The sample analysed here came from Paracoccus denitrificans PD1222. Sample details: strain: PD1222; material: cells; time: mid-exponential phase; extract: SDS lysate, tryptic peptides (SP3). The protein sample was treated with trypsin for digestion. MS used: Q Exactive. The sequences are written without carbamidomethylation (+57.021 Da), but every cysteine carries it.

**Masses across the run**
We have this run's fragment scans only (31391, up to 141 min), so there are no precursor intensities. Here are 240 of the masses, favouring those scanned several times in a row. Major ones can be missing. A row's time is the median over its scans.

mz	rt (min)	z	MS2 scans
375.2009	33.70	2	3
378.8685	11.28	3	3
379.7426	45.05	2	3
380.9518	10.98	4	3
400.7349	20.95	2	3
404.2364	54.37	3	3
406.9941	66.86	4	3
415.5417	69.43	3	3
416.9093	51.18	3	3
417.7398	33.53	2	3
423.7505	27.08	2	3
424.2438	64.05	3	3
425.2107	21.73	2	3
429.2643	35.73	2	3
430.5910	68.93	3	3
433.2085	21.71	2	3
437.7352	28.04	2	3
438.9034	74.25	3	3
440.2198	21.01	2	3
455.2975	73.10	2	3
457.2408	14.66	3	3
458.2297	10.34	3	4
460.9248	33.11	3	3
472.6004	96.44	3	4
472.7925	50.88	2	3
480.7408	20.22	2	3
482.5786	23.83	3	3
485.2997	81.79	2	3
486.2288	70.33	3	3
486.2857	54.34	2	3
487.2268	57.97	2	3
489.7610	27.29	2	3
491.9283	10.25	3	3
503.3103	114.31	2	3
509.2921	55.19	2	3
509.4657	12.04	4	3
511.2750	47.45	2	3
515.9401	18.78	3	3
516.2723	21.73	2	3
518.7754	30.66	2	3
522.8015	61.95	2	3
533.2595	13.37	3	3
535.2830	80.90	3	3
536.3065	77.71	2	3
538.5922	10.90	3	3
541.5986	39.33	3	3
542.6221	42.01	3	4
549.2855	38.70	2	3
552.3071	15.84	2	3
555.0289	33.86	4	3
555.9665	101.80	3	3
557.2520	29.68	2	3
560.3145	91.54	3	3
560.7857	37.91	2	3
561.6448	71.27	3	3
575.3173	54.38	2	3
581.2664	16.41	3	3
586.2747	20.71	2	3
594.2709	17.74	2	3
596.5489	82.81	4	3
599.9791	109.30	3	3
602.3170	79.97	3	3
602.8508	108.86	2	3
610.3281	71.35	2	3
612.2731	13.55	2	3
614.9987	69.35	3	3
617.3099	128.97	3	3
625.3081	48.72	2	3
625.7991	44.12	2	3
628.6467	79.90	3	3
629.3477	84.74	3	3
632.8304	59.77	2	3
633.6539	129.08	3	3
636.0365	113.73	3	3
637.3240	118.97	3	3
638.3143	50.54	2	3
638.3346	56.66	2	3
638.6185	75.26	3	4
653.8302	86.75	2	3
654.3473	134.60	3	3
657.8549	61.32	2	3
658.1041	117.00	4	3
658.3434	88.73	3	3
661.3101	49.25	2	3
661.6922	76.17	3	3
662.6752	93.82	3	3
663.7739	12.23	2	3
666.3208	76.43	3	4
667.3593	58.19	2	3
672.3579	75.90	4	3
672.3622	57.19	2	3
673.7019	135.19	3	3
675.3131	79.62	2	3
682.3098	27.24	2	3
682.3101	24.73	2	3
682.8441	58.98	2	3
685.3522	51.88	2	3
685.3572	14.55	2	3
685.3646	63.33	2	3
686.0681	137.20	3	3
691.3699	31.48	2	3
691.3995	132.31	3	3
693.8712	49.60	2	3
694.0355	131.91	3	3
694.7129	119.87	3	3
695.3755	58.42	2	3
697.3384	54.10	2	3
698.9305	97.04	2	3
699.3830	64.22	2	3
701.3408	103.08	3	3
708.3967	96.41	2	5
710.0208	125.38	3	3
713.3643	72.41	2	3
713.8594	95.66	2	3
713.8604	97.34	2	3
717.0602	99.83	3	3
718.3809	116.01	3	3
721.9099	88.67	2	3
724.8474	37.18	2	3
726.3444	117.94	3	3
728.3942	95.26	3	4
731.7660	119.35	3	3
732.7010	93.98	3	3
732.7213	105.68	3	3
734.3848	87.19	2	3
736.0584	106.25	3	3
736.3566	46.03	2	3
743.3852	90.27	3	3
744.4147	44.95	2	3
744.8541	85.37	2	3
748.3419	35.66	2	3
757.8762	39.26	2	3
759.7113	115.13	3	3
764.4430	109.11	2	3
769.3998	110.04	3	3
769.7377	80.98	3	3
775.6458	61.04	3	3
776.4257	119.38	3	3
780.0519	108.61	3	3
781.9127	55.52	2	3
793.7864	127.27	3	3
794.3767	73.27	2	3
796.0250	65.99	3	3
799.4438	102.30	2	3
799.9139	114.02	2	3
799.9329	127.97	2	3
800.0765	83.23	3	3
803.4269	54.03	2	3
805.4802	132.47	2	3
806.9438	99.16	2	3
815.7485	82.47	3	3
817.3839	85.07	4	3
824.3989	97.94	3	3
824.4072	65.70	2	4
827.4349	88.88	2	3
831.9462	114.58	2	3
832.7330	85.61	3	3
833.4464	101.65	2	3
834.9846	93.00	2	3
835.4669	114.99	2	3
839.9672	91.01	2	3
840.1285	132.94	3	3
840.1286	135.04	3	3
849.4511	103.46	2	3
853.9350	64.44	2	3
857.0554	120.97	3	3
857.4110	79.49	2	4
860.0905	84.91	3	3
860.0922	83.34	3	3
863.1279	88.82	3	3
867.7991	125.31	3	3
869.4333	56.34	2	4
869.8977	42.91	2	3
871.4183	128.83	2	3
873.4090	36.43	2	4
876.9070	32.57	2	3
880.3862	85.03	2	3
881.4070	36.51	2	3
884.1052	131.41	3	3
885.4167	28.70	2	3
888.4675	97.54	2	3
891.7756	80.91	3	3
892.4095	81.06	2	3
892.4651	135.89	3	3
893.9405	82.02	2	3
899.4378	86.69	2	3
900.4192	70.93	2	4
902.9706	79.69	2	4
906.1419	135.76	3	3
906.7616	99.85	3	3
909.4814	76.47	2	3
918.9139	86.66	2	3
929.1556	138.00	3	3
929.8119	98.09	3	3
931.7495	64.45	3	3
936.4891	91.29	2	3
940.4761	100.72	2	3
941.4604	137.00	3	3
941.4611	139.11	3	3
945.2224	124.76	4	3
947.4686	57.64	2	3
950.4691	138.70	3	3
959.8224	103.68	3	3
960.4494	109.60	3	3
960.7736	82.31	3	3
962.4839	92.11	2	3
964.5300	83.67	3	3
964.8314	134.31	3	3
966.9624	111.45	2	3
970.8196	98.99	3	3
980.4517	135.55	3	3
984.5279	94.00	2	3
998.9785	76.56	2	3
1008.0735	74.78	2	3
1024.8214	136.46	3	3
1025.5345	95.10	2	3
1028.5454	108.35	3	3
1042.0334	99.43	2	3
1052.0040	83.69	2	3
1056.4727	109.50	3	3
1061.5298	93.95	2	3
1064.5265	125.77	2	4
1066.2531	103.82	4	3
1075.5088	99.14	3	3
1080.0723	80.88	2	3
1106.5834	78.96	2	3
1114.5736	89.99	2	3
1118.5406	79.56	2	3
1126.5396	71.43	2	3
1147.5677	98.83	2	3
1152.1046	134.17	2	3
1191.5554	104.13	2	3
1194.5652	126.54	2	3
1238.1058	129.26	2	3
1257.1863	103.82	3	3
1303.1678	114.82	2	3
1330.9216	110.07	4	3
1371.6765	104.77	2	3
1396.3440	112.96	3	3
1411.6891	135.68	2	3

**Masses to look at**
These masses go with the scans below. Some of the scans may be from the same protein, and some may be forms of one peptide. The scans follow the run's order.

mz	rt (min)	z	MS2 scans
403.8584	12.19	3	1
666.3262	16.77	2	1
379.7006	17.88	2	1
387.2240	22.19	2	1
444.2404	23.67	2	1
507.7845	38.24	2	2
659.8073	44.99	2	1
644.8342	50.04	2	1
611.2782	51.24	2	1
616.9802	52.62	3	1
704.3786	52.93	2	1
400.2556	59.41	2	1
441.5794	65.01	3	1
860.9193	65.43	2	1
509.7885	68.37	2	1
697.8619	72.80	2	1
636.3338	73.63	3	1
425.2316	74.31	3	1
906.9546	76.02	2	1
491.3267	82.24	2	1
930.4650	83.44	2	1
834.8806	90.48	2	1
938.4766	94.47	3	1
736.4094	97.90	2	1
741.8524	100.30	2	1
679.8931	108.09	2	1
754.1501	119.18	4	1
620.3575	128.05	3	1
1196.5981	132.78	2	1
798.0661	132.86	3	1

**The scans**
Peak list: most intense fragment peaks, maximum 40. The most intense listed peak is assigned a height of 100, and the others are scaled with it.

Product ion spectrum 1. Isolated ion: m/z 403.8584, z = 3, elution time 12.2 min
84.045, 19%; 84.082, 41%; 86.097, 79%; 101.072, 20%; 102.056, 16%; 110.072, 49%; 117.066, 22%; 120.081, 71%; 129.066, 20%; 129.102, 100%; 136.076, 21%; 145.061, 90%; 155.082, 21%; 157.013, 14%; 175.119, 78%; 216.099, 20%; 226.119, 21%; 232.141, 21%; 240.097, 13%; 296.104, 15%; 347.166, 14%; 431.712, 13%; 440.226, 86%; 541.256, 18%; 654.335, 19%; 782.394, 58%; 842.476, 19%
Peak assignments:
175.119: y1 +R
541.256: y4 +NHD
654.335: y5 +L
782.394: y7 +GA
440.226: y8++ +P
145.061: b2 +SG
216.099: b3 +A
431.712: y8-NH3++
117.066: a2
101.072: internal GA-CO
129.066: internal GA
155.082: internal PG
226.119: internal PGA
86.097: L/I immonium
110.072: H immonium
Candidate sequences:
#1 SGADPGALNHDR	0.99
Source protein: RNA polymerase, sigma 32 subunit, RpoH (Pden_2086, A1B3T4)

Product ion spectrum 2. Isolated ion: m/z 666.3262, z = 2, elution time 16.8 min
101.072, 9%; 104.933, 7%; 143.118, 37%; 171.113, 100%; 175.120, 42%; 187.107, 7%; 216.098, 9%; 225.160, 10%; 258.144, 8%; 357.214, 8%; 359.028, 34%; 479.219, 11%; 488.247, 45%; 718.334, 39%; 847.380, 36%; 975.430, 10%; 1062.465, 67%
Peak assignments:
175.120: y1 +R
488.247: y4 +PTD
718.334: y6 +TE
847.380: y7 +E
975.430: y8 +Q
1062.465: y9 +S
171.113: b2 +VA
357.214: b4 +VS
479.219: y8-H2O++
143.118: a2
187.107: internal VS
216.098: internal SQ
258.144: internal AVS
101.072: Q immonium
Candidate sequences:
#1 VAVSQETEPTDR	0.99
Source protein: RNA polymerase, sigma 32 subunit, RpoH (Pden_2086, A1B3T4)

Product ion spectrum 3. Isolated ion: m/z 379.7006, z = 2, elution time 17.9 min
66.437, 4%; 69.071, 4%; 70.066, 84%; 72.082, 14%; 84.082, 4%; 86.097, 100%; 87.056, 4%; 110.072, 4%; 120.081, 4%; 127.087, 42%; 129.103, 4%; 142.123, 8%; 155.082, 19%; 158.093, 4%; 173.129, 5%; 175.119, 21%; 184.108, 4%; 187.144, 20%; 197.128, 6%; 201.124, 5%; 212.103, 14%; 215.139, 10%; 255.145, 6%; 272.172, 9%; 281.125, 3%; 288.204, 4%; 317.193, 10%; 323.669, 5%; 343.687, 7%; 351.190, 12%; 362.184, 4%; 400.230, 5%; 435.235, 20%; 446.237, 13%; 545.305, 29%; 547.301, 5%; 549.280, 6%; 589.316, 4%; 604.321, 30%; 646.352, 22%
Peak assignments:
175.119: y1 +R
272.172: y2 +P
400.230: y3 +Q
547.301: y4 +F
604.321: y5 +G
351.190: y6++ +P
155.082: b2 +GP
212.103: b3 +G
158.093: y1-NH3
255.145: y2-NH3
127.087: a2
184.108: a3
70.066: P immonium
120.081: F immonium
Candidate sequences:
#1 GPGFQPR	0.99
Source protein: LexA repressor (lexA, A1B3Z0)

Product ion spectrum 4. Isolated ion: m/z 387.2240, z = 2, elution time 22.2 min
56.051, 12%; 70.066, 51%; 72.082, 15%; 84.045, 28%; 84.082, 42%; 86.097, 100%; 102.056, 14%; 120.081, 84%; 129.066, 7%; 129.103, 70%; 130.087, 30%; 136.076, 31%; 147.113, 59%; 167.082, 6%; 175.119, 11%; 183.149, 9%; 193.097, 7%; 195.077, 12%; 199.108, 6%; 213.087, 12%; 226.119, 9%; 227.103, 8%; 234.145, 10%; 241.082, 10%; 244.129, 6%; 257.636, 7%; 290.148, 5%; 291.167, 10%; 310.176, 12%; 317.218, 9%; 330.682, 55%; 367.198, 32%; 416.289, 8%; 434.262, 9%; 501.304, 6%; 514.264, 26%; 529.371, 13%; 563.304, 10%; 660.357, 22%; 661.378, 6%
Peak assignments:
147.113: y1 +K
234.145: y2 +S
434.262: y4 +SL
563.304: y5 +E
660.357: y6 +P
330.682: y6++
129.103: y1-H2O
130.087: y1-NH3
183.149: a2
199.108: internal PE-CO
227.103: internal PE
70.066: P immonium
84.045: E-H2O immonium
84.082: K-NH3 immonium
86.097: L/I immonium
102.056: E immonium
Candidate sequences:
#1 LPESLSK	0.99
Source protein: LexA repressor (lexA, A1B3Z0)

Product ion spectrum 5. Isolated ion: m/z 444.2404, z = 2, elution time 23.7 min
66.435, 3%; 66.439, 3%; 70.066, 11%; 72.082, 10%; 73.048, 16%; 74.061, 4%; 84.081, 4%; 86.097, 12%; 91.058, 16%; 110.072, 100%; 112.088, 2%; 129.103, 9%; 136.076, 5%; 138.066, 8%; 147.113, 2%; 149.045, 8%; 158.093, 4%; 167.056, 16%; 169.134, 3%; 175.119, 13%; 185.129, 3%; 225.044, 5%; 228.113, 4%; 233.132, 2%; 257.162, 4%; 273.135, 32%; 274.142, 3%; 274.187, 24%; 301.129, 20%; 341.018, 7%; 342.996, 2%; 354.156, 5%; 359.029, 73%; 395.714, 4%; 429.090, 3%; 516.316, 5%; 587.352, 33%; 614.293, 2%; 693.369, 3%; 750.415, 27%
Peak assignments:
175.119: y1 +R
274.187: y2 +V
516.316: y4 +LE
587.352: y5 +A
750.415: y6 +Y
301.129: b2 +HY
614.293: b5 +ALE
158.093: y1-NH3
257.162: y2-NH3
354.156: b3-H2O
273.135: a2
185.129: internal AL
72.082: V immonium
86.097: L/I immonium
110.072: H immonium
112.088: R-NH3 immonium
136.076: Y immonium
Candidate sequences:
#1 HYALEVR	0.99
Source protein: LexA repressor (lexA, A1B3Z0)

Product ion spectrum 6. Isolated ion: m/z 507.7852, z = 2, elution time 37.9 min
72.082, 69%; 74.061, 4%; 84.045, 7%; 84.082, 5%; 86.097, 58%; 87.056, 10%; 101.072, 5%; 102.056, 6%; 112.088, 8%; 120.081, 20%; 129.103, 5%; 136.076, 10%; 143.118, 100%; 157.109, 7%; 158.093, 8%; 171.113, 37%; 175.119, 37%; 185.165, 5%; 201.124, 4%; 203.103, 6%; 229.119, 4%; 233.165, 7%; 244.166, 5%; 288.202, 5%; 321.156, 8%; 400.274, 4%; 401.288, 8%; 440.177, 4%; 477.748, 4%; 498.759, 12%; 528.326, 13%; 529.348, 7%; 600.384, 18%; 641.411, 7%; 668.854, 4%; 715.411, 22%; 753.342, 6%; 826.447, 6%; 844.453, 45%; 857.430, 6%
Peak assignments:
175.119: y1 +R
288.202: y2 +L
401.288: y3 +L
529.348: y4 +Q
600.384: y5 +A
715.411: y6 +D
844.453: y7 +E
171.113: b2 +AV
157.109: y1-H2O
158.093: y1-NH3
826.447: y7-H2O
143.118: a2
201.124: internal VE-CO
229.119: internal VE
72.082: V immonium
84.045: E-H2O immonium
86.097: L/I immonium
101.072: Q immonium
102.056: E immonium
112.088: R-NH3 immonium
Candidate sequences:
#1 AVEDAQLLR	0.99
Source protein: Adenosine deaminase (Pden_2220, A1B468)

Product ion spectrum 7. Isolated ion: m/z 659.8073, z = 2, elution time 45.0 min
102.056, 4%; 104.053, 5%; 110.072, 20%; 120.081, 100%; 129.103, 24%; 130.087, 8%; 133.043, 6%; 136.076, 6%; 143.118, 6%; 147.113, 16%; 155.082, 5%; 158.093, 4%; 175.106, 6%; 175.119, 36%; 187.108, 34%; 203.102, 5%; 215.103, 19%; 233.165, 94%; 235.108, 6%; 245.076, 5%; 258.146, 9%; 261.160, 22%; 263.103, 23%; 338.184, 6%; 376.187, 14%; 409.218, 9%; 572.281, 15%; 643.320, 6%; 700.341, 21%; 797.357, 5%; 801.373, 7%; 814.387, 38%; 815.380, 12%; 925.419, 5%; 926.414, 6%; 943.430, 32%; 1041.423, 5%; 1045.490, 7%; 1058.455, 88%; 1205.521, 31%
Peak assignments:
175.119: y1 +R
338.184: y2 +Y
409.218: y3 +A
572.281: y4 +Y
643.320: y5 +A
700.341: y6 +G
814.387: y7 +N
943.430: y8 +E
1058.455: y9 +D
1205.521: y10 +F
261.160: b2 +IF
376.187: b3 +D
158.093: y1-NH3
797.357: y7-NH3
925.419: y8-H2O
1041.423: y9-NH3
233.165: a2
235.108: internal AY
245.076: internal DE
263.103: internal FD
102.056: E immonium
120.081: F immonium
136.076: Y immonium
926.414: y8-H2O isotope
Candidate sequences:
#1 IFDENGAYAYR	0.99
Source protein: Adenosine deaminase (Pden_2220, A1B468)

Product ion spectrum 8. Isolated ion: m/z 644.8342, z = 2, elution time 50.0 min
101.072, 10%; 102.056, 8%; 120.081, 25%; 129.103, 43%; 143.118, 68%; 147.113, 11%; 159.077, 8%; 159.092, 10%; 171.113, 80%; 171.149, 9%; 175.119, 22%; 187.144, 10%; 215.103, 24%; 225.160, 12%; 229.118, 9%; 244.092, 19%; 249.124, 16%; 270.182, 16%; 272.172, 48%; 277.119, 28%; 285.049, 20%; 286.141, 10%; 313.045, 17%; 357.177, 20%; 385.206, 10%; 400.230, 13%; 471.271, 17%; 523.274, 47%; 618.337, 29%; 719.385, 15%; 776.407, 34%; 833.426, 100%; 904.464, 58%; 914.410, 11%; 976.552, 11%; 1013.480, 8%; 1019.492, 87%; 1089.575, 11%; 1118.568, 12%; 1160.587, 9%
Peak assignments:
175.119: y1 +R
272.172: y2 +P
400.230: y3 +Q
471.271: y4 +A
618.337: y5 +F
719.385: y6 +T
776.407: y7 +G
833.426: y8 +G
904.464: y9 +A
1019.492: y10 +D
1118.568: y11 +V
171.113: b2 +GL
270.182: b3 +V
385.206: b4 +D
143.118: a2
159.077: internal GT
215.103: internal VD
244.092: internal DAG
249.124: internal TF
286.141: internal VDA
101.072: Q immonium
120.081: F immonium
Candidate sequences:
#1 GLVDAGGTFAQPR	0.99
Source protein: fumarylacetoacetase (Pden_3548, A1B7X4)

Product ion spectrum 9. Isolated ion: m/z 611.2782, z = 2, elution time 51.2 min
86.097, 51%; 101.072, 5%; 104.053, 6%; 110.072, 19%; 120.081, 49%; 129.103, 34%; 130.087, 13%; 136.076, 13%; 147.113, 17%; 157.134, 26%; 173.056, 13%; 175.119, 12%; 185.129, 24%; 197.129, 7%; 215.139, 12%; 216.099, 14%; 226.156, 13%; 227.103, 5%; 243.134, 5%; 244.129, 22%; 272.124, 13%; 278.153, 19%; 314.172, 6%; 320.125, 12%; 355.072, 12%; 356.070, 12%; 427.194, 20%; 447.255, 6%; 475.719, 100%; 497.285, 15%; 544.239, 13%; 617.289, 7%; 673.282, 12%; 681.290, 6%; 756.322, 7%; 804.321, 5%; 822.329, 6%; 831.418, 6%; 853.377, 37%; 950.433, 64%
Peak assignments:
147.113: y1 +K
278.153: y2 +M
756.322: y6
853.377: y7 +P
427.194: y7++
950.433: y8 +P
475.719: y8++
173.056: b2 +DG
272.124: b3 +V
129.103: y1-H2O
130.087: y1-NH3
244.129: a3
197.129: internal VP
544.239: internal PPSFD
673.282: internal PPSFDE
104.053: M immonium
120.081: F immonium
Candidate sequences:
#1 DGVPPSFDEMK	0.99
Source protein: LexA repressor (lexA, A1B3Z0)

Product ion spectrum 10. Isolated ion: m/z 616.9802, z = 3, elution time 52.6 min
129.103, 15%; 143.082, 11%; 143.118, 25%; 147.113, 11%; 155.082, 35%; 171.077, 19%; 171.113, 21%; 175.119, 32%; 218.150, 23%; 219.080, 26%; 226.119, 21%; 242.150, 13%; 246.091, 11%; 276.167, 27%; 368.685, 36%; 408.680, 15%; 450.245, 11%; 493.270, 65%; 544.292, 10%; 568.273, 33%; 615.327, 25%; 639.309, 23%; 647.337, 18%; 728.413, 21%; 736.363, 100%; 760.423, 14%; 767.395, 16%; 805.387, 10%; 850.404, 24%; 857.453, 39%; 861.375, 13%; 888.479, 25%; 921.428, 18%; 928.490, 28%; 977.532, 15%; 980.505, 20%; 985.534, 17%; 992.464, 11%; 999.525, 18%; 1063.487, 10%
Peak assignments:
175.119: y1 +R
276.167: y2 +T
568.273: y4 +YE
639.309: y5 +A
736.363: y6 +P
368.685: y6++
850.404: y7 +N
544.292: b5
615.327: b6 +A
728.413: b7 +L
857.453: b8 +E
928.490: b9 +A
999.525: b10 +A
143.082: internal AA
246.091: internal NM
Candidate sequences:
#1 KGNMIALEAANPAYETR	0.99
Source protein: LexA repressor (lexA, A1B3Z0)

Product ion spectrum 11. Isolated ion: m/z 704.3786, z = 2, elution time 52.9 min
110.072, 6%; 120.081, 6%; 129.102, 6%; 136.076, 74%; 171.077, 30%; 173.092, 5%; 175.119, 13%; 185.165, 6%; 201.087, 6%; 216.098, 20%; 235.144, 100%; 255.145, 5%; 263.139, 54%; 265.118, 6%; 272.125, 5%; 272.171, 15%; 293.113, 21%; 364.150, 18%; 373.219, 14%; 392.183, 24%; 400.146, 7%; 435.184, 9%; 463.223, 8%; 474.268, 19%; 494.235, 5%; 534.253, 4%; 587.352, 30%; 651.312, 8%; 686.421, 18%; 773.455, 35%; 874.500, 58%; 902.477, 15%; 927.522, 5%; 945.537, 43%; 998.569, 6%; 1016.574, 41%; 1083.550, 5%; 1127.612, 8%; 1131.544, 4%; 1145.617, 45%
Peak assignments:
175.119: y1 +R
272.171: y2 +P
373.219: y3 +T
474.268: y4 +T
587.352: y5 +L
686.421: y6 +V
773.455: y7 +S
874.500: y8 +T
945.537: y9 +A
1016.574: y10 +A
1145.617: y11 +E
263.139: b2 +VY
392.183: b3 +E
463.223: b4 +A
534.253: b5 +A
255.145: y2-NH3
927.522: y9-H2O
998.569: y10-H2O
1127.612: y11-H2O
235.144: a2
173.092: internal AT
201.087: internal EA
265.118: internal YE-CO
272.125: internal EAA
293.113: internal YE
364.150: internal YEA
136.076: Y immonium
Candidate sequences:
#1 VYEAATSVLTTPR	0.99
Source protein: Adenosine deaminase (Pden_2220, A1B468)

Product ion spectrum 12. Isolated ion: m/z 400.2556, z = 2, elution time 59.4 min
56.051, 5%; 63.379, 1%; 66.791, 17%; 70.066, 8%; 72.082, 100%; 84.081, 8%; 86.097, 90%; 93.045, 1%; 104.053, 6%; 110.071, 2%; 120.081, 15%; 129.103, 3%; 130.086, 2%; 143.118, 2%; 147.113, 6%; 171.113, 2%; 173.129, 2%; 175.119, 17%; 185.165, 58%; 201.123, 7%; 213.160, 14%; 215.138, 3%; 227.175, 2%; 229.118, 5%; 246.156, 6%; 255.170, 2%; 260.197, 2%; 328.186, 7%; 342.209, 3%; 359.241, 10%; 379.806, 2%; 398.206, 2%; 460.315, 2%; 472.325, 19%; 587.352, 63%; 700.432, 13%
Peak assignments:
175.119: y1 +R
246.156: y2 +A
359.241: y3 +L
472.325: y4 +I
587.352: y5 +D
700.432: y6 +L
213.160: b2 +VL
328.186: b3 +D
185.165: a2
201.123: internal LD-CO
227.175: internal IL
229.118: internal LD
72.082: V immonium
86.097: L/I immonium
Candidate sequences:
#1 VLDILAR	0.99
Source protein: Transcriptional regulator, MarR family (Pden_3512, A1B7T8)

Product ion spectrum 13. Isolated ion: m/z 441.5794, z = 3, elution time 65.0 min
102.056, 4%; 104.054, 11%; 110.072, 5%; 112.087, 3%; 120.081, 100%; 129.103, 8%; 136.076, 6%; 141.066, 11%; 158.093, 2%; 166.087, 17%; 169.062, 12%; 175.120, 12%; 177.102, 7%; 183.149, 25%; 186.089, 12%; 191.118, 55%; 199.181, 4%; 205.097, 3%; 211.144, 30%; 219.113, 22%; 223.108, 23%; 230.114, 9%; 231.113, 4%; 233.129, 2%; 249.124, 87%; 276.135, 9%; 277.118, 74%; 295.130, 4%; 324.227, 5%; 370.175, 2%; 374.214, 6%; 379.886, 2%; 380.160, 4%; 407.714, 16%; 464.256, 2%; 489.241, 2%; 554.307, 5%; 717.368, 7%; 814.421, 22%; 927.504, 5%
Peak assignments:
175.120: y1 +R
554.307: y4 +LHE
717.368: y5 +Y
814.421: y6 +P
407.714: y6++
927.504: y7 +L
464.256: y7++
379.886: y9+++ +PL
186.089: b2 +AN
169.062: b2-NH3
158.093: a2
102.056: E immonium
110.072: H immonium
112.087: R-NH3 immonium
136.076: Y immonium
Candidate sequences:
#1 ANPLLPYLHER	0.99
Source protein: fumarylacetoacetase (Pden_3548, A1B7X4)

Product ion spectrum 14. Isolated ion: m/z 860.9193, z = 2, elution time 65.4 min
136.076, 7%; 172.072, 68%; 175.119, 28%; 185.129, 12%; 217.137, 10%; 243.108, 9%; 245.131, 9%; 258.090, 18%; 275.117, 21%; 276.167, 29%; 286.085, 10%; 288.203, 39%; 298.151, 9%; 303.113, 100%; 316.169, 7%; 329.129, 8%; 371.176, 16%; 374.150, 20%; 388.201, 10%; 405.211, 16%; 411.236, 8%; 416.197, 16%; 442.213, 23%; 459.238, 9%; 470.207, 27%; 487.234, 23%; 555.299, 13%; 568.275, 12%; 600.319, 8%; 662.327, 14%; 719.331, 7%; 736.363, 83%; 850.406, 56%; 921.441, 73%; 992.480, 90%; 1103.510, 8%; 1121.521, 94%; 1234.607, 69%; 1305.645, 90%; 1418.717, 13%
Against scan 10, this peptide measures about 128.09 Da lighter. Recurring here: that scan's y1, y2, y4, y6 and y7. Shifted by that mass: that scan's b5 to 416.197 (b4 here), b6 to 487.234 (b5 here), b7 to 600.319 (b6 here).
Peak assignments:
175.119: y1 +R
276.167: y2 +T
405.211: y3 +E
568.275: y4 +Y
736.363: y6 +PA
850.406: y7 +N
921.441: y8 +A
992.480: y9 +A
1121.521: y10 +E
1234.607: y11 +L
1305.645: y12 +A
1418.717: y13 +I
172.072: b2 +GN
303.113: b3 +M
416.197: b4 +I
487.234: b5 +A
600.319: b6 +L
719.331: y6-NH3
1103.510: y10-H2O
286.085: b3-NH3
470.207: b5-NH3
275.117: a3
388.201: a4
459.238: a5
185.129: internal IA
217.137: internal MI-CO
245.131: internal MI
316.169: internal MIA
136.076: Y immonium
Candidate sequences:
#1 GNMIALEAANPAYETR	0.99
Source protein: LexA repressor (lexA, A1B3Z0)

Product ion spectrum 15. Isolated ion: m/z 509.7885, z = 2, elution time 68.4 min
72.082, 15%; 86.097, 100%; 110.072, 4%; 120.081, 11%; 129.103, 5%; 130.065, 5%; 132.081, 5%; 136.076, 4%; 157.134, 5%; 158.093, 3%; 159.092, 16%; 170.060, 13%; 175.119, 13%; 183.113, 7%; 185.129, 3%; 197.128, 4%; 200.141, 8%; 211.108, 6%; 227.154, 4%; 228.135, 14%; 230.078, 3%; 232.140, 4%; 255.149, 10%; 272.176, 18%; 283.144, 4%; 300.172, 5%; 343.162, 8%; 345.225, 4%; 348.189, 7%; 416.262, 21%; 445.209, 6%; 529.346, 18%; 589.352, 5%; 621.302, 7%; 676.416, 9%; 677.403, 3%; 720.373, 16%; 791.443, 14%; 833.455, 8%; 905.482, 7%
Peak assignments:
175.119: y1 +R
232.140: y2 +G
345.225: y3 +L
416.262: y4 +A
529.346: y5 +I
676.416: y6 +F
791.443: y7 +D
905.482: y8 +N
228.135: b2 +LN
343.162: b3 +D
158.093: y1-NH3
211.108: b2-NH3
200.141: a2
157.134: internal IA-CO
185.129: internal IA
230.078: internal ND
86.097: L/I immonium
120.081: F immonium
Candidate sequences:
#1 LNDFIALGR	0.99
Source protein: fumarylacetoacetase (Pden_3548, A1B7X4)
Further peaks fit a co-eluting peptide: WLVCLSGGK [z=2] - b2 300.172, y4 348.189, y6 621.302, y7 720.373, y8 833.455

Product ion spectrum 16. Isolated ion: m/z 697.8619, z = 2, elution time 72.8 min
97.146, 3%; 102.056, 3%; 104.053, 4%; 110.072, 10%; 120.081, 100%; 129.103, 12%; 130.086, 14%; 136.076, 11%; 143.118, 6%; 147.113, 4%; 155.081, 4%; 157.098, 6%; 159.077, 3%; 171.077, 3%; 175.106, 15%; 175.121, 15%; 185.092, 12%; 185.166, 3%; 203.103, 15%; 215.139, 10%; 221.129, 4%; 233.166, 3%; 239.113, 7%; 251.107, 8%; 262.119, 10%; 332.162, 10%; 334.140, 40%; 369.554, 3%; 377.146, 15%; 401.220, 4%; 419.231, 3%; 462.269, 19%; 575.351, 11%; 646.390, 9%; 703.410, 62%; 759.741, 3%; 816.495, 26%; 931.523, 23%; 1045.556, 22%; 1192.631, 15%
Peak assignments:
175.121: y1 +R
462.269: y4 +TSV
575.351: y5 +I
646.390: y6 +A
703.410: y7 +G
816.495: y8 +L
931.523: y9 +D
1045.556: y10 +N
1192.631: y11 +F
203.103: b2 +TT
185.092: b2-H2O
332.162: b3-H2O
175.106: a2
215.139: internal IT
262.119: internal FN
377.146: internal FND
120.081: F immonium
Candidate sequences:
#1 TTFNDLGAITSVR	0.90
Source protein: Transcriptional regulator, GntR family (Pden_0708, A1AZX6)

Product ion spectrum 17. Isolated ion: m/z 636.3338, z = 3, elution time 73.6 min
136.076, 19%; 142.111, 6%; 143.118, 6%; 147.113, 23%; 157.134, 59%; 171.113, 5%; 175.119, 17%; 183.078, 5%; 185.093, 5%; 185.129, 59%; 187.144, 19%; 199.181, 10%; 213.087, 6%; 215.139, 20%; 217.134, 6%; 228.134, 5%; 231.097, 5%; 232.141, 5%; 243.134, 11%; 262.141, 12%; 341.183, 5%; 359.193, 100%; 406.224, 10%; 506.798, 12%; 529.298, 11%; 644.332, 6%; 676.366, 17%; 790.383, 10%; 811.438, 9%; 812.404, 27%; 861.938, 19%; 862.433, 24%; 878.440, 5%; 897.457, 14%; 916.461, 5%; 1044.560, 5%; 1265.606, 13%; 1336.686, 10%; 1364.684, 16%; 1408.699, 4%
Peak assignments:
147.113: y1 +K
262.141: y2 +D
359.193: y3 +P
529.298: y5 +GL
676.366: y6 +F
878.440: y8 +AM
812.404: y14++
861.938: y15++ +V
897.457: y16++ +A
185.129: b2 +LA
341.183: y3-H2O
790.383: y7-NH3
157.134: a2
143.118: internal AV-CO
171.113: internal AV
185.093: internal PD-CO
213.087: internal PD
136.076: Y immonium
862.433: y15++ isotope
Candidate sequences:
#1 LAVSNRPYQAMFGLPDK	0.99
Source protein: histidine kinase (Pden_0047, A1AY20)

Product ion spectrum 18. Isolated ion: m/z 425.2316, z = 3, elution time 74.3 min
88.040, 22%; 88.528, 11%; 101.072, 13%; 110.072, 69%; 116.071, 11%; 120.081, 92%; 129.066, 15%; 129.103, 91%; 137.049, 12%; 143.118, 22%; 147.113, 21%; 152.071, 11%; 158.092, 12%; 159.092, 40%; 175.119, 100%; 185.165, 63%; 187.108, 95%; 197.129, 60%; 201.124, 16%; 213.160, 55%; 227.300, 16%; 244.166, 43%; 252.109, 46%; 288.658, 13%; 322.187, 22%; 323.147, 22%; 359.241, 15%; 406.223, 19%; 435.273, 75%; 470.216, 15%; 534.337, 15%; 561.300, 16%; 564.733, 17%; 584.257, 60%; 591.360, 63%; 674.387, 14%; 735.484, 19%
Peak assignments:
175.119: y1 +R
322.187: y2 +F
435.273: y3 +L
534.337: y4 +V
591.360: y5 +G
252.109: b2 +NH
323.147: b3 +A
470.216: b4 +F
584.257: b5 +N
158.092: y1-NH3
185.165: internal VL-CO
213.160: internal VL
110.072: H immonium
120.081: F immonium
Candidate sequences:
#1 NHAFNVGVLFR	0.99
Source protein: fumarylacetoacetase (Pden_3548, A1B7X4)

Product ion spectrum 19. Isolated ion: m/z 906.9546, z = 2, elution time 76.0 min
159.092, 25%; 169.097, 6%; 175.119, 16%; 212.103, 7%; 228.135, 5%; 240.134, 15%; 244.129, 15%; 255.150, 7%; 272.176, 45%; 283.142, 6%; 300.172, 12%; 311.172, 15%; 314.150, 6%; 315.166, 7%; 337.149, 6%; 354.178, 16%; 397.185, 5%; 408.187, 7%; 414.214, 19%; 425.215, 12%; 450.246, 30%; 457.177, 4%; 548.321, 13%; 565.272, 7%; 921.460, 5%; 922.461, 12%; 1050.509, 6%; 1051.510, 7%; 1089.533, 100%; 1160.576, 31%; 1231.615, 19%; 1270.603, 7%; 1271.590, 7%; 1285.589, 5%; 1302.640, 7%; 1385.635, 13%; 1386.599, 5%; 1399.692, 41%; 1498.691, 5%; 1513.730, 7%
Peak assignments:
175.119: y1 +R
450.246: y3 +FQ
565.272: y4 +D
1089.533: y10
1160.576: y11 +A
1231.615: y12 +A
1302.640: y13 +A
1399.692: y14 +P
1513.730: y15 +N
300.172: b2 +WI
414.214: b3 +N
397.185: b3-NH3
272.176: a2
169.097: internal PA
212.103: internal NP
228.135: internal IN
240.134: internal PAA
283.142: internal NPA
311.172: internal PAAA
354.178: internal NPAA
159.092: W immonium
Candidate sequences:
#1 WINPAAAPGAEAVDFQR	0.99
Source protein: Transcriptional regulator, GntR family (Pden_0708, A1AZX6)

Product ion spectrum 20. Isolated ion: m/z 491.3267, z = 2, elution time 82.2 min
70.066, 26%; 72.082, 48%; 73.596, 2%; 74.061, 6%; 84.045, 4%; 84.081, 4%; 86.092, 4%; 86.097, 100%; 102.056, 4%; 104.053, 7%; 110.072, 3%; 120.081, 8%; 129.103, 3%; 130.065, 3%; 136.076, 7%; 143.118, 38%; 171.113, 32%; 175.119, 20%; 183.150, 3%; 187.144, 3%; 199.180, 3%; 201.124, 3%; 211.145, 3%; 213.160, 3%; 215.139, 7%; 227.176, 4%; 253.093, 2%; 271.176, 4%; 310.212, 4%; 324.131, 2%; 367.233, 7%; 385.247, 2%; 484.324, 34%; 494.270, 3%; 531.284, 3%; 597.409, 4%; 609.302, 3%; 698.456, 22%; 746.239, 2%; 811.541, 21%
Peak assignments:
175.119: y1 +R
484.324: y4 +PIV
597.409: y5 +I
698.456: y6 +T
811.541: y7 +L
171.113: b2 +AV
385.247: b4 +LT
367.233: b4-H2O
143.118: a2
183.150: internal IP-CO
187.144: internal LT-CO
211.145: internal IP
213.160: internal VL
215.139: internal LT
310.212: internal PIV
70.066: P immonium
72.082: V immonium
74.061: T immonium
86.097: L/I immonium
Candidate sequences:
#1 AVLTIPIVR	0.99
Source protein: Transcriptional regulator, GntR family (Pden_0708, A1AZX6)

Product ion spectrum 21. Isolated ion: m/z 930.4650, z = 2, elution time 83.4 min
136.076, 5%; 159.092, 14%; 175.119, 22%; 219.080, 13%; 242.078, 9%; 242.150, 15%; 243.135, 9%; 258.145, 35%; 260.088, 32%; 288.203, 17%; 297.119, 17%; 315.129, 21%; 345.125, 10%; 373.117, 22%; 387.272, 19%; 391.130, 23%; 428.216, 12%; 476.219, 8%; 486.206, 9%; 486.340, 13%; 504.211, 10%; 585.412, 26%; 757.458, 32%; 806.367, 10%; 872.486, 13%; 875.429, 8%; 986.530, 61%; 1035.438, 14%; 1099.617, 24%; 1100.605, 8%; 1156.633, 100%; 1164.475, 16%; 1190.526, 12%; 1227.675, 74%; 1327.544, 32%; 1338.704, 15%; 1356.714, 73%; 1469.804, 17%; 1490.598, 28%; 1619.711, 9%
Peak assignments:
175.119: y1 +R
288.203: y2 +I
387.272: y3 +V
486.340: y4 +V
585.412: y5 +V
757.458: y7 +GD
872.486: y8 +D
986.530: y9 +N
1099.617: y10 +I
1156.633: y11 +G
1227.675: y12 +A
1356.714: y13 +E
1469.804: y14 +I
260.088: b3 +GDS
391.130: b4 +M
504.211: b5 +I
1338.704: y13-H2O
242.078: b3-H2O
373.117: b4-H2O
486.206: b5-H2O
476.219: a5
219.080: internal SM
242.150: internal AGI
243.135: internal IE
Candidate sequences:
#1 GDSMIEAGINDGDVVVIR	0.99
Source protein: LexA repressor (lexA, A1B3Z0)
Further peaks fit a co-eluting peptide: TGVIYYENDSDVNESR [z=2] - b3 258.145, y7 806.367, y9 1035.438, y10 1164.475, y11 1327.544, y12 1490.598

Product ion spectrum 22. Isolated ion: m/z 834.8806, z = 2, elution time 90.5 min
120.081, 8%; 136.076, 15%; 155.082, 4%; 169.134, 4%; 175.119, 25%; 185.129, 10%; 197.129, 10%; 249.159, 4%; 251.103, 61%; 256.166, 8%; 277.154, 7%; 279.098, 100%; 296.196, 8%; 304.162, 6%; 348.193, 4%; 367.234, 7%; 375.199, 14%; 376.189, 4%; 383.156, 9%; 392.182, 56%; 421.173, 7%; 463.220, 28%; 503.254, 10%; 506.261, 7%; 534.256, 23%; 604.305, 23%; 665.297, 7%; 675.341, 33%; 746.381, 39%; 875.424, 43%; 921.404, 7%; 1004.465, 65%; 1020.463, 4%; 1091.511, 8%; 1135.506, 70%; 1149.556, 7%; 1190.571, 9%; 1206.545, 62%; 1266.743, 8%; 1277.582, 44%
Peak assignments:
175.119: y1 +R
304.162: y2 +E
375.199: y3 +A
503.254: y4 +Q
604.305: y5 +T
675.341: y6 +A
746.381: y7 +A
875.424: y8 +E
1004.465: y9 +E
1135.506: y10 +M
1206.545: y11 +A
1277.582: y12 +A
279.098: b2 +DY
392.182: b3 +L
463.220: b4 +A
534.256: b5 +A
665.297: b6 +M
251.103: a2
506.261: a5
185.129: internal LA
249.159: internal YL-CO
256.166: internal LAA
277.154: internal YL
348.193: internal YLA
136.076: Y immonium
Candidate sequences:
#1 DYLAAMEEAATQAER	0.99
Source protein: Adenosine deaminase (Pden_2220, A1B468)

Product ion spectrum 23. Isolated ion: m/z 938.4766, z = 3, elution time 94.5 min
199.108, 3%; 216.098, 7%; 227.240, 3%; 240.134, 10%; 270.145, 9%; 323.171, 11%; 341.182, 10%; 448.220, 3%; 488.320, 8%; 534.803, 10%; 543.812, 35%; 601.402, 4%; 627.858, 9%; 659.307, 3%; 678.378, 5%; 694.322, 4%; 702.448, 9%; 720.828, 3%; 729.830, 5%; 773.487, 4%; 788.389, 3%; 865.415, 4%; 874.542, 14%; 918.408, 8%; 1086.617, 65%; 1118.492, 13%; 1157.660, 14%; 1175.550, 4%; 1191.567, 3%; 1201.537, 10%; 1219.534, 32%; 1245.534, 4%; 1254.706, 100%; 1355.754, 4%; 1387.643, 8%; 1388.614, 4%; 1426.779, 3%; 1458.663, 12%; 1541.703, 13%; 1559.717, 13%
Peak assignments:
488.320: y4
601.402: y5 +L
702.448: y6 +T
773.487: y7 +A
874.542: y8 +T
1086.617: y10 +PD
543.812: y10++
1157.660: y11 +A
1254.706: y12 +P
627.858: y12++
1355.754: y13 +T
678.378: y13++
1426.779: y14 +A
448.220: b5
918.408: b9
1118.492: b11 +AE
1219.534: b12 +T
1387.643: b14 +PA
694.322: b14++
1458.663: b15 +A
729.830: b15++
1559.717: b16 +T
534.803: y10-H2O++
1201.537: b12-H2O
720.828: b15-H2O++
1541.703: b16-H2O
199.108: internal TP
240.134: internal PAA
270.145: internal TPA
341.182: internal TPAA
Candidate sequences:
#1 AATGFAFDHAETPAATPAPDTATLSLLR	0.99
Source protein: Putative CoA transferase, subunit B (Pden_4599, A1BAW8)

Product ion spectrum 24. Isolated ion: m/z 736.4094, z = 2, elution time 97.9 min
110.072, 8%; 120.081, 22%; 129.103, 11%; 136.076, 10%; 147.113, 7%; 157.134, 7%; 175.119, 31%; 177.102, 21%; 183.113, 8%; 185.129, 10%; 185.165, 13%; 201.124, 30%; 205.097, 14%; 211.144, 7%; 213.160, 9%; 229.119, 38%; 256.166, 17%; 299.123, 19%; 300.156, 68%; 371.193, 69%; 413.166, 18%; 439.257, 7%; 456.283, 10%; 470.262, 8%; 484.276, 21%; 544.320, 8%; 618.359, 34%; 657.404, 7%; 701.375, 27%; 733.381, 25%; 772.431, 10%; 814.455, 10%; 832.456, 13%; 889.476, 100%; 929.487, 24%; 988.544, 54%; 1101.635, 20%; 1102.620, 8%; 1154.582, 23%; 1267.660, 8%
Peak assignments:
175.119: y1 +R
618.359: y6
733.381: y7 +D
832.456: y8 +V
889.476: y9 +G
988.544: y10 +V
1101.635: y11 +L
229.119: b2 +DL
300.156: b3 +A
371.193: b4 +A
484.276: b5 +L
201.124: a2
456.283: a5
157.134: internal LA-CO
185.129: internal LA
185.165: internal LV-CO
213.160: internal LV
256.166: internal LAA
Candidate sequences:
#1 DLAALVGVDGSSLVR	0.99
Source protein: Transcriptional regulator, MarR family (Pden_3512, A1B7T8)

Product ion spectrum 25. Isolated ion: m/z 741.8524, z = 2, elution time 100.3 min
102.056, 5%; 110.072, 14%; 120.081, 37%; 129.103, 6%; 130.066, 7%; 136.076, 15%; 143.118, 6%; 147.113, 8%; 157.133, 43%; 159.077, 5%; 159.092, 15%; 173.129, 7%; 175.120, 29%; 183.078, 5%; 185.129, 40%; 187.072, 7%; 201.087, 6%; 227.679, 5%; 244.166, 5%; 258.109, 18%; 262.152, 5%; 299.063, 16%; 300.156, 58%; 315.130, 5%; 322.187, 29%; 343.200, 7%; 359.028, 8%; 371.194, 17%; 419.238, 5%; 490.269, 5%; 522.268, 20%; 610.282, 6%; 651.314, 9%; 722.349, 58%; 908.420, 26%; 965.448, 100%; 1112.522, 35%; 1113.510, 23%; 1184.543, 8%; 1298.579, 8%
Peak assignments:
175.120: y1 +R
322.187: y2 +F
522.268: y4 +AE
651.314: y5 +E
722.349: y6 +A
908.420: y7 +W
965.448: y8 +G
1112.522: y9 +F
1298.579: y11 +DA
185.129: b2 +LA
300.156: b3 +D
371.194: b4 +A
157.133: a2
343.200: a4
159.077: internal AD-CO
183.078: internal AE-H2O
187.072: internal AD
201.087: internal AE
258.109: internal ADA
102.056: E immonium
120.081: F immonium
159.092: W immonium
Candidate sequences:
#1 LADAFGWAEAEFR	0.99
Source protein: Adenosine deaminase (Pden_2220, A1B468)

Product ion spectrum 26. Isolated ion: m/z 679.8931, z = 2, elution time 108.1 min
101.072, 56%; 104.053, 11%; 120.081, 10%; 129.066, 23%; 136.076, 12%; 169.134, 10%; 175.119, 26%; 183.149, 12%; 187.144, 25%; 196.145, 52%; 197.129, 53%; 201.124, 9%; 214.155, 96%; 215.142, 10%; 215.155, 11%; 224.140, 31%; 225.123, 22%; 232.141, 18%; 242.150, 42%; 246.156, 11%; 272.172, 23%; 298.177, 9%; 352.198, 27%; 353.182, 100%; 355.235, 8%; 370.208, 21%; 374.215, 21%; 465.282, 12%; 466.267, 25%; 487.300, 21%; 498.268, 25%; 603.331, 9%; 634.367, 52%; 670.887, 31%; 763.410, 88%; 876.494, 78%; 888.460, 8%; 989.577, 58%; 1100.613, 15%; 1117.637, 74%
Peak assignments:
175.119: y1 +R
246.156: y2 +A
374.215: y3 +Q
487.300: y4 +I
634.367: y5 +F
763.410: y6 +E
876.494: y7 +L
989.577: y8 +L
1117.637: y9 +Q
242.150: b2 +QI
370.208: b3 +Q
1100.613: y9-NH3
224.140: b2-H2O
225.123: b2-NH3
352.198: b3-H2O
353.182: b3-NH3
465.282: b4-H2O
466.267: b4-NH3
101.072: a1
214.155: a2
670.887: precursor-H2O++
355.235: internal IQL
120.081: F immonium
Candidate sequences:
#1 QIQLLEFIQAR	0.99
Source protein: LexA repressor (lexA, A1B3Z0)

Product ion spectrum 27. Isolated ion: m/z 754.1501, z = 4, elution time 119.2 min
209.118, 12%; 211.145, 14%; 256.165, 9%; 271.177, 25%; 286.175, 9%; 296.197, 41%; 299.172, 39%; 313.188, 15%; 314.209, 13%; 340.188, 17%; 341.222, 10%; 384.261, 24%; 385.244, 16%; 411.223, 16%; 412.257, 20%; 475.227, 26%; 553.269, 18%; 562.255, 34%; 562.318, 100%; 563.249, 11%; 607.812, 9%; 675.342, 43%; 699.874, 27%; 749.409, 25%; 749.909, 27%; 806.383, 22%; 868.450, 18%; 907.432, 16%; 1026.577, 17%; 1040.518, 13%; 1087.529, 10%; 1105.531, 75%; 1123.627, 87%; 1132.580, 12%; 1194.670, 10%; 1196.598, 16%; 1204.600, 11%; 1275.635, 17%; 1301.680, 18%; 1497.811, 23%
Peak assignments:
475.227: y4
562.255: y5 +S
675.342: y6 +L
806.383: y7 +M
907.432: y8 +T
1105.531: y10 +PT
553.269: y10++
1204.600: y11 +V
1275.635: y12 +A
1196.598: y22++
1301.680: y24++ +PI
256.165: b3 +IAA
313.188: b4 +G
412.257: b5 +V
1087.529: y10-H2O
384.261: a5
299.172: internal AAGV
340.188: internal PIE
411.223: internal PIEA
Candidate sequences:
#1 IAAGVPIEAISEISHHIAVPTTMLSGQDR	0.90
Source protein: LexA repressor (lexA, A1B3Z0)
Further peaks fit a co-eluting peptide: VTLAPPWLVADLGR [z=2] - b3 314.209, b4 385.244, y9 1026.577, y10 1123.627, y11 1194.670

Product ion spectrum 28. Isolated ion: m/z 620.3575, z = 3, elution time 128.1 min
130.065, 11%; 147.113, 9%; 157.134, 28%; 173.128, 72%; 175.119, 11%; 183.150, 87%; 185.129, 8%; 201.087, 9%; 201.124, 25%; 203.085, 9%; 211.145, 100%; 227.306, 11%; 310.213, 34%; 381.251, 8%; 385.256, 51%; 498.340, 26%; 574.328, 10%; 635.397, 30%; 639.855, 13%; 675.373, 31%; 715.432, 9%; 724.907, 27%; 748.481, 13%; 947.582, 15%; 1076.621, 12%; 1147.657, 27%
Peak assignments:
175.119: y1 +R
385.256: y3 +PI
498.340: y4 +L
635.397: y5 +H
748.481: y6 +L
947.582: y8 +AQ
1076.621: y9 +E
1147.657: y10 +A
574.328: y10++
639.855: y11++ +M
675.373: y12++ +A
724.907: y13++ +V
201.124: b2 +SL
173.128: a2
183.150: internal LP-CO
201.087: internal AE
203.085: internal AM
211.145: internal LP
310.213: internal PLV
381.251: internal PLVA
Candidate sequences:
#1 SLPLVAMAEAQLHLPIR	0.99
Source protein: fumarylacetoacetase (Pden_3548, A1B7X4)

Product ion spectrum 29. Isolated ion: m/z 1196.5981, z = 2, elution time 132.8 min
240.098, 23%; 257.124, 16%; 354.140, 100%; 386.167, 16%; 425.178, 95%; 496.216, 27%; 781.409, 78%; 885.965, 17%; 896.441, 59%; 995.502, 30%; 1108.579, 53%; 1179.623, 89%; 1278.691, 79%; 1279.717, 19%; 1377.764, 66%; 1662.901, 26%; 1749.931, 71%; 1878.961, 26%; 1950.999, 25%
Peak assignments:
781.409: y7
896.441: y8 +D
995.502: y9 +V
1108.579: y10 +L
1179.623: y11 +A
1278.691: y12 +V
1377.764: y13 +V
1662.901: y16 +GDI
1749.931: y17 +S
1878.961: y18 +E
240.098: b2-H2O
354.140: b3-H2O
425.178: b4-H2O
496.216: b5-H2O
257.124: internal NAA
386.167: internal NAAE
Candidate sequences:
#1 EQNAAESGDIVVALVDGYEATLK	0.90
Source protein: LexA repressor (lexA, A1B3Z0)

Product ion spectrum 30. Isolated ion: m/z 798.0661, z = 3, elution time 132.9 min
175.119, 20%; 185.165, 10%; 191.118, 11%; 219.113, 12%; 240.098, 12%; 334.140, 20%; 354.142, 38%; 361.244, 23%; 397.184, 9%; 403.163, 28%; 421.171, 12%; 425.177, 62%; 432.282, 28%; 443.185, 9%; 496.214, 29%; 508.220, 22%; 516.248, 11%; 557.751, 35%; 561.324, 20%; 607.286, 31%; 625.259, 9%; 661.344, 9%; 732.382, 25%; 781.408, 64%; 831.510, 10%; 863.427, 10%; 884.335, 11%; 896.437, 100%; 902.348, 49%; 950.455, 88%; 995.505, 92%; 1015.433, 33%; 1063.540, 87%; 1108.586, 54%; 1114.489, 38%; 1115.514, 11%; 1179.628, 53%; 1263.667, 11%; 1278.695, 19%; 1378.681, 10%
The same neutral mass as scan 29, at another charge and at about the same time. Recurring here: scan 29's y7, y8, y9, y10, y11 and y12.
Peak assignments:
361.244: y3 +TLK
432.282: y4 +A
561.324: y5 +E
781.408: y7 +GY
896.437: y8 +D
995.505: y9 +V
1108.586: y10 +L
1179.628: y11 +A
1278.695: y12 +V
443.185: b4
902.348: b9
1015.433: b10 +I
240.098: b2-H2O
354.142: b3-H2O
425.177: b4-H2O
496.214: b5-H2O
625.259: b6-H2O
884.335: b9-H2O
Candidate sequences:
#1 EQNAAESGDIVVALVDGYEATLK	0.99
Source protein: LexA repressor (lexA, A1B3Z0)
Further peaks fit a co-eluting peptide: AFDSILSMAQNMLR [z=2] - y1 175.119, b2 219.113, b3 334.140, b4 421.171, y5 661.344, y6 732.382, y7 863.427, y8 950.455, y9 1063.540, y12 1378.681

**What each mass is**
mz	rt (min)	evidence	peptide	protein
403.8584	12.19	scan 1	SGADPGALNHDR	RNA polymerase, sigma 32 subunit, RpoH (A1B3T4)
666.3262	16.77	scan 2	VAVSQETEPTDR	RNA polymerase, sigma 32 subunit, RpoH (A1B3T4)
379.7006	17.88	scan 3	GPGFQPR	lexA
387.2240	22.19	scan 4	LPESLSK	lexA
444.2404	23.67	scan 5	HYALEVR	lexA
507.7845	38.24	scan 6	AVEDAQLLR	Adenosine deaminase (A1B468)
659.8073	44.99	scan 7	IFDENGAYAYR	Adenosine deaminase (A1B468)
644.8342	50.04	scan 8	GLVDAGGTFAQPR	fumarylacetoacetase (A1B7X4)
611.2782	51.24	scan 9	DGVPPSFDEMK	lexA
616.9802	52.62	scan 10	KGNMIALEAANPAYETR	lexA
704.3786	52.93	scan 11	VYEAATSVLTTPR	Adenosine deaminase (A1B468)
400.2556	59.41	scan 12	VLDILAR	Transcriptional regulator, MarR family (A1B7T8)
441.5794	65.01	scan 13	ANPLLPYLHER	fumarylacetoacetase (A1B7X4)
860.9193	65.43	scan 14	GNMIALEAANPAYETR	lexA
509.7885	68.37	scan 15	LNDFIALGR	fumarylacetoacetase (A1B7X4)
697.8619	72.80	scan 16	TTFNDLGAITSVR	Transcriptional regulator, GntR family (A1AZX6)
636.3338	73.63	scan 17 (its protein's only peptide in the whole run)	LAVSNRPYQAMFGLPDK	histidine kinase (A1AY20) (rests on one peptide)
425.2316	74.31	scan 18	NHAFNVGVLFR	fumarylacetoacetase (A1B7X4)
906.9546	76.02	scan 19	WINPAAAPGAEAVDFQR	Transcriptional regulator, GntR family (A1AZX6)
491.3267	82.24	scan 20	AVLTIPIVR	Transcriptional regulator, GntR family (A1AZX6)
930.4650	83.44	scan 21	GDSMIEAGINDGDVVVIR	lexA
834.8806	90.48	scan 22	DYLAAMEEAATQAER	Adenosine deaminase (A1B468)
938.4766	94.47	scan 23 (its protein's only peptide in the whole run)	AATGFAFDHAETPAATPAPDTATLSLLR	Putative CoA transferase, subunit B (A1BAW8) (rests on one peptide)
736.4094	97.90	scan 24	DLAALVGVDGSSLVR	Transcriptional regulator, MarR family (A1B7T8)
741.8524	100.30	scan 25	LADAFGWAEAEFR	Adenosine deaminase (A1B468)
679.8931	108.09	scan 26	QIQLLEFIQAR	lexA
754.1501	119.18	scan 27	IAAGVPIEAISEISHHIAVPTTMLSGQDR	lexA
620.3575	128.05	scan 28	SLPLVAMAEAQLHLPIR	fumarylacetoacetase (A1B7X4)
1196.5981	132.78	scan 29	EQNAAESGDIVVALVDGYEATLK	lexA
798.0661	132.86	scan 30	EQNAAESGDIVVALVDGYEATLK	lexA

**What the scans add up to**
- Scans 1 and 2: 2 peptides of RNA polymerase, sigma 32 subunit, RpoH (Pden_2086, A1B3T4). These scans cover residues 80-91 and 149-160 of its 728 residues.
- Scans 3, 4, 5, 9, 10, 14, 21, 26, 27, 29 and 30: 10 peptides of LexA repressor (lexA, A1B3Z0). These scans cover residues 6-16, 20-30, 69-82, 115-191 and 196-212 of its 232 residues.
- Scans 6, 7, 11, 22 and 25: 5 peptides of Adenosine deaminase (Pden_2220, A1B468). These scans cover residues 36-46, 54-66, 106-120, 216-224 and 285-297 of its 322 residues.
- Scans 8, 13, 15, 18 and 28: 5 peptides of fumarylacetoacetase (Pden_3548, A1B7X4). These scans cover residues 55-76, 97-113, 125-135 and 271-281 of its 401 residues.
- Scans 12 and 24: 2 peptides of Transcriptional regulator, MarR family (Pden_3512, A1B7T8). These scans cover residues 57-78 of its 156 residues.
- Scans 16, 19 and 20: 3 peptides of Transcriptional regulator, GntR family (Pden_0708, A1AZX6). These scans cover residues 79-87, 145-161 and 208-220 of its 233 residues.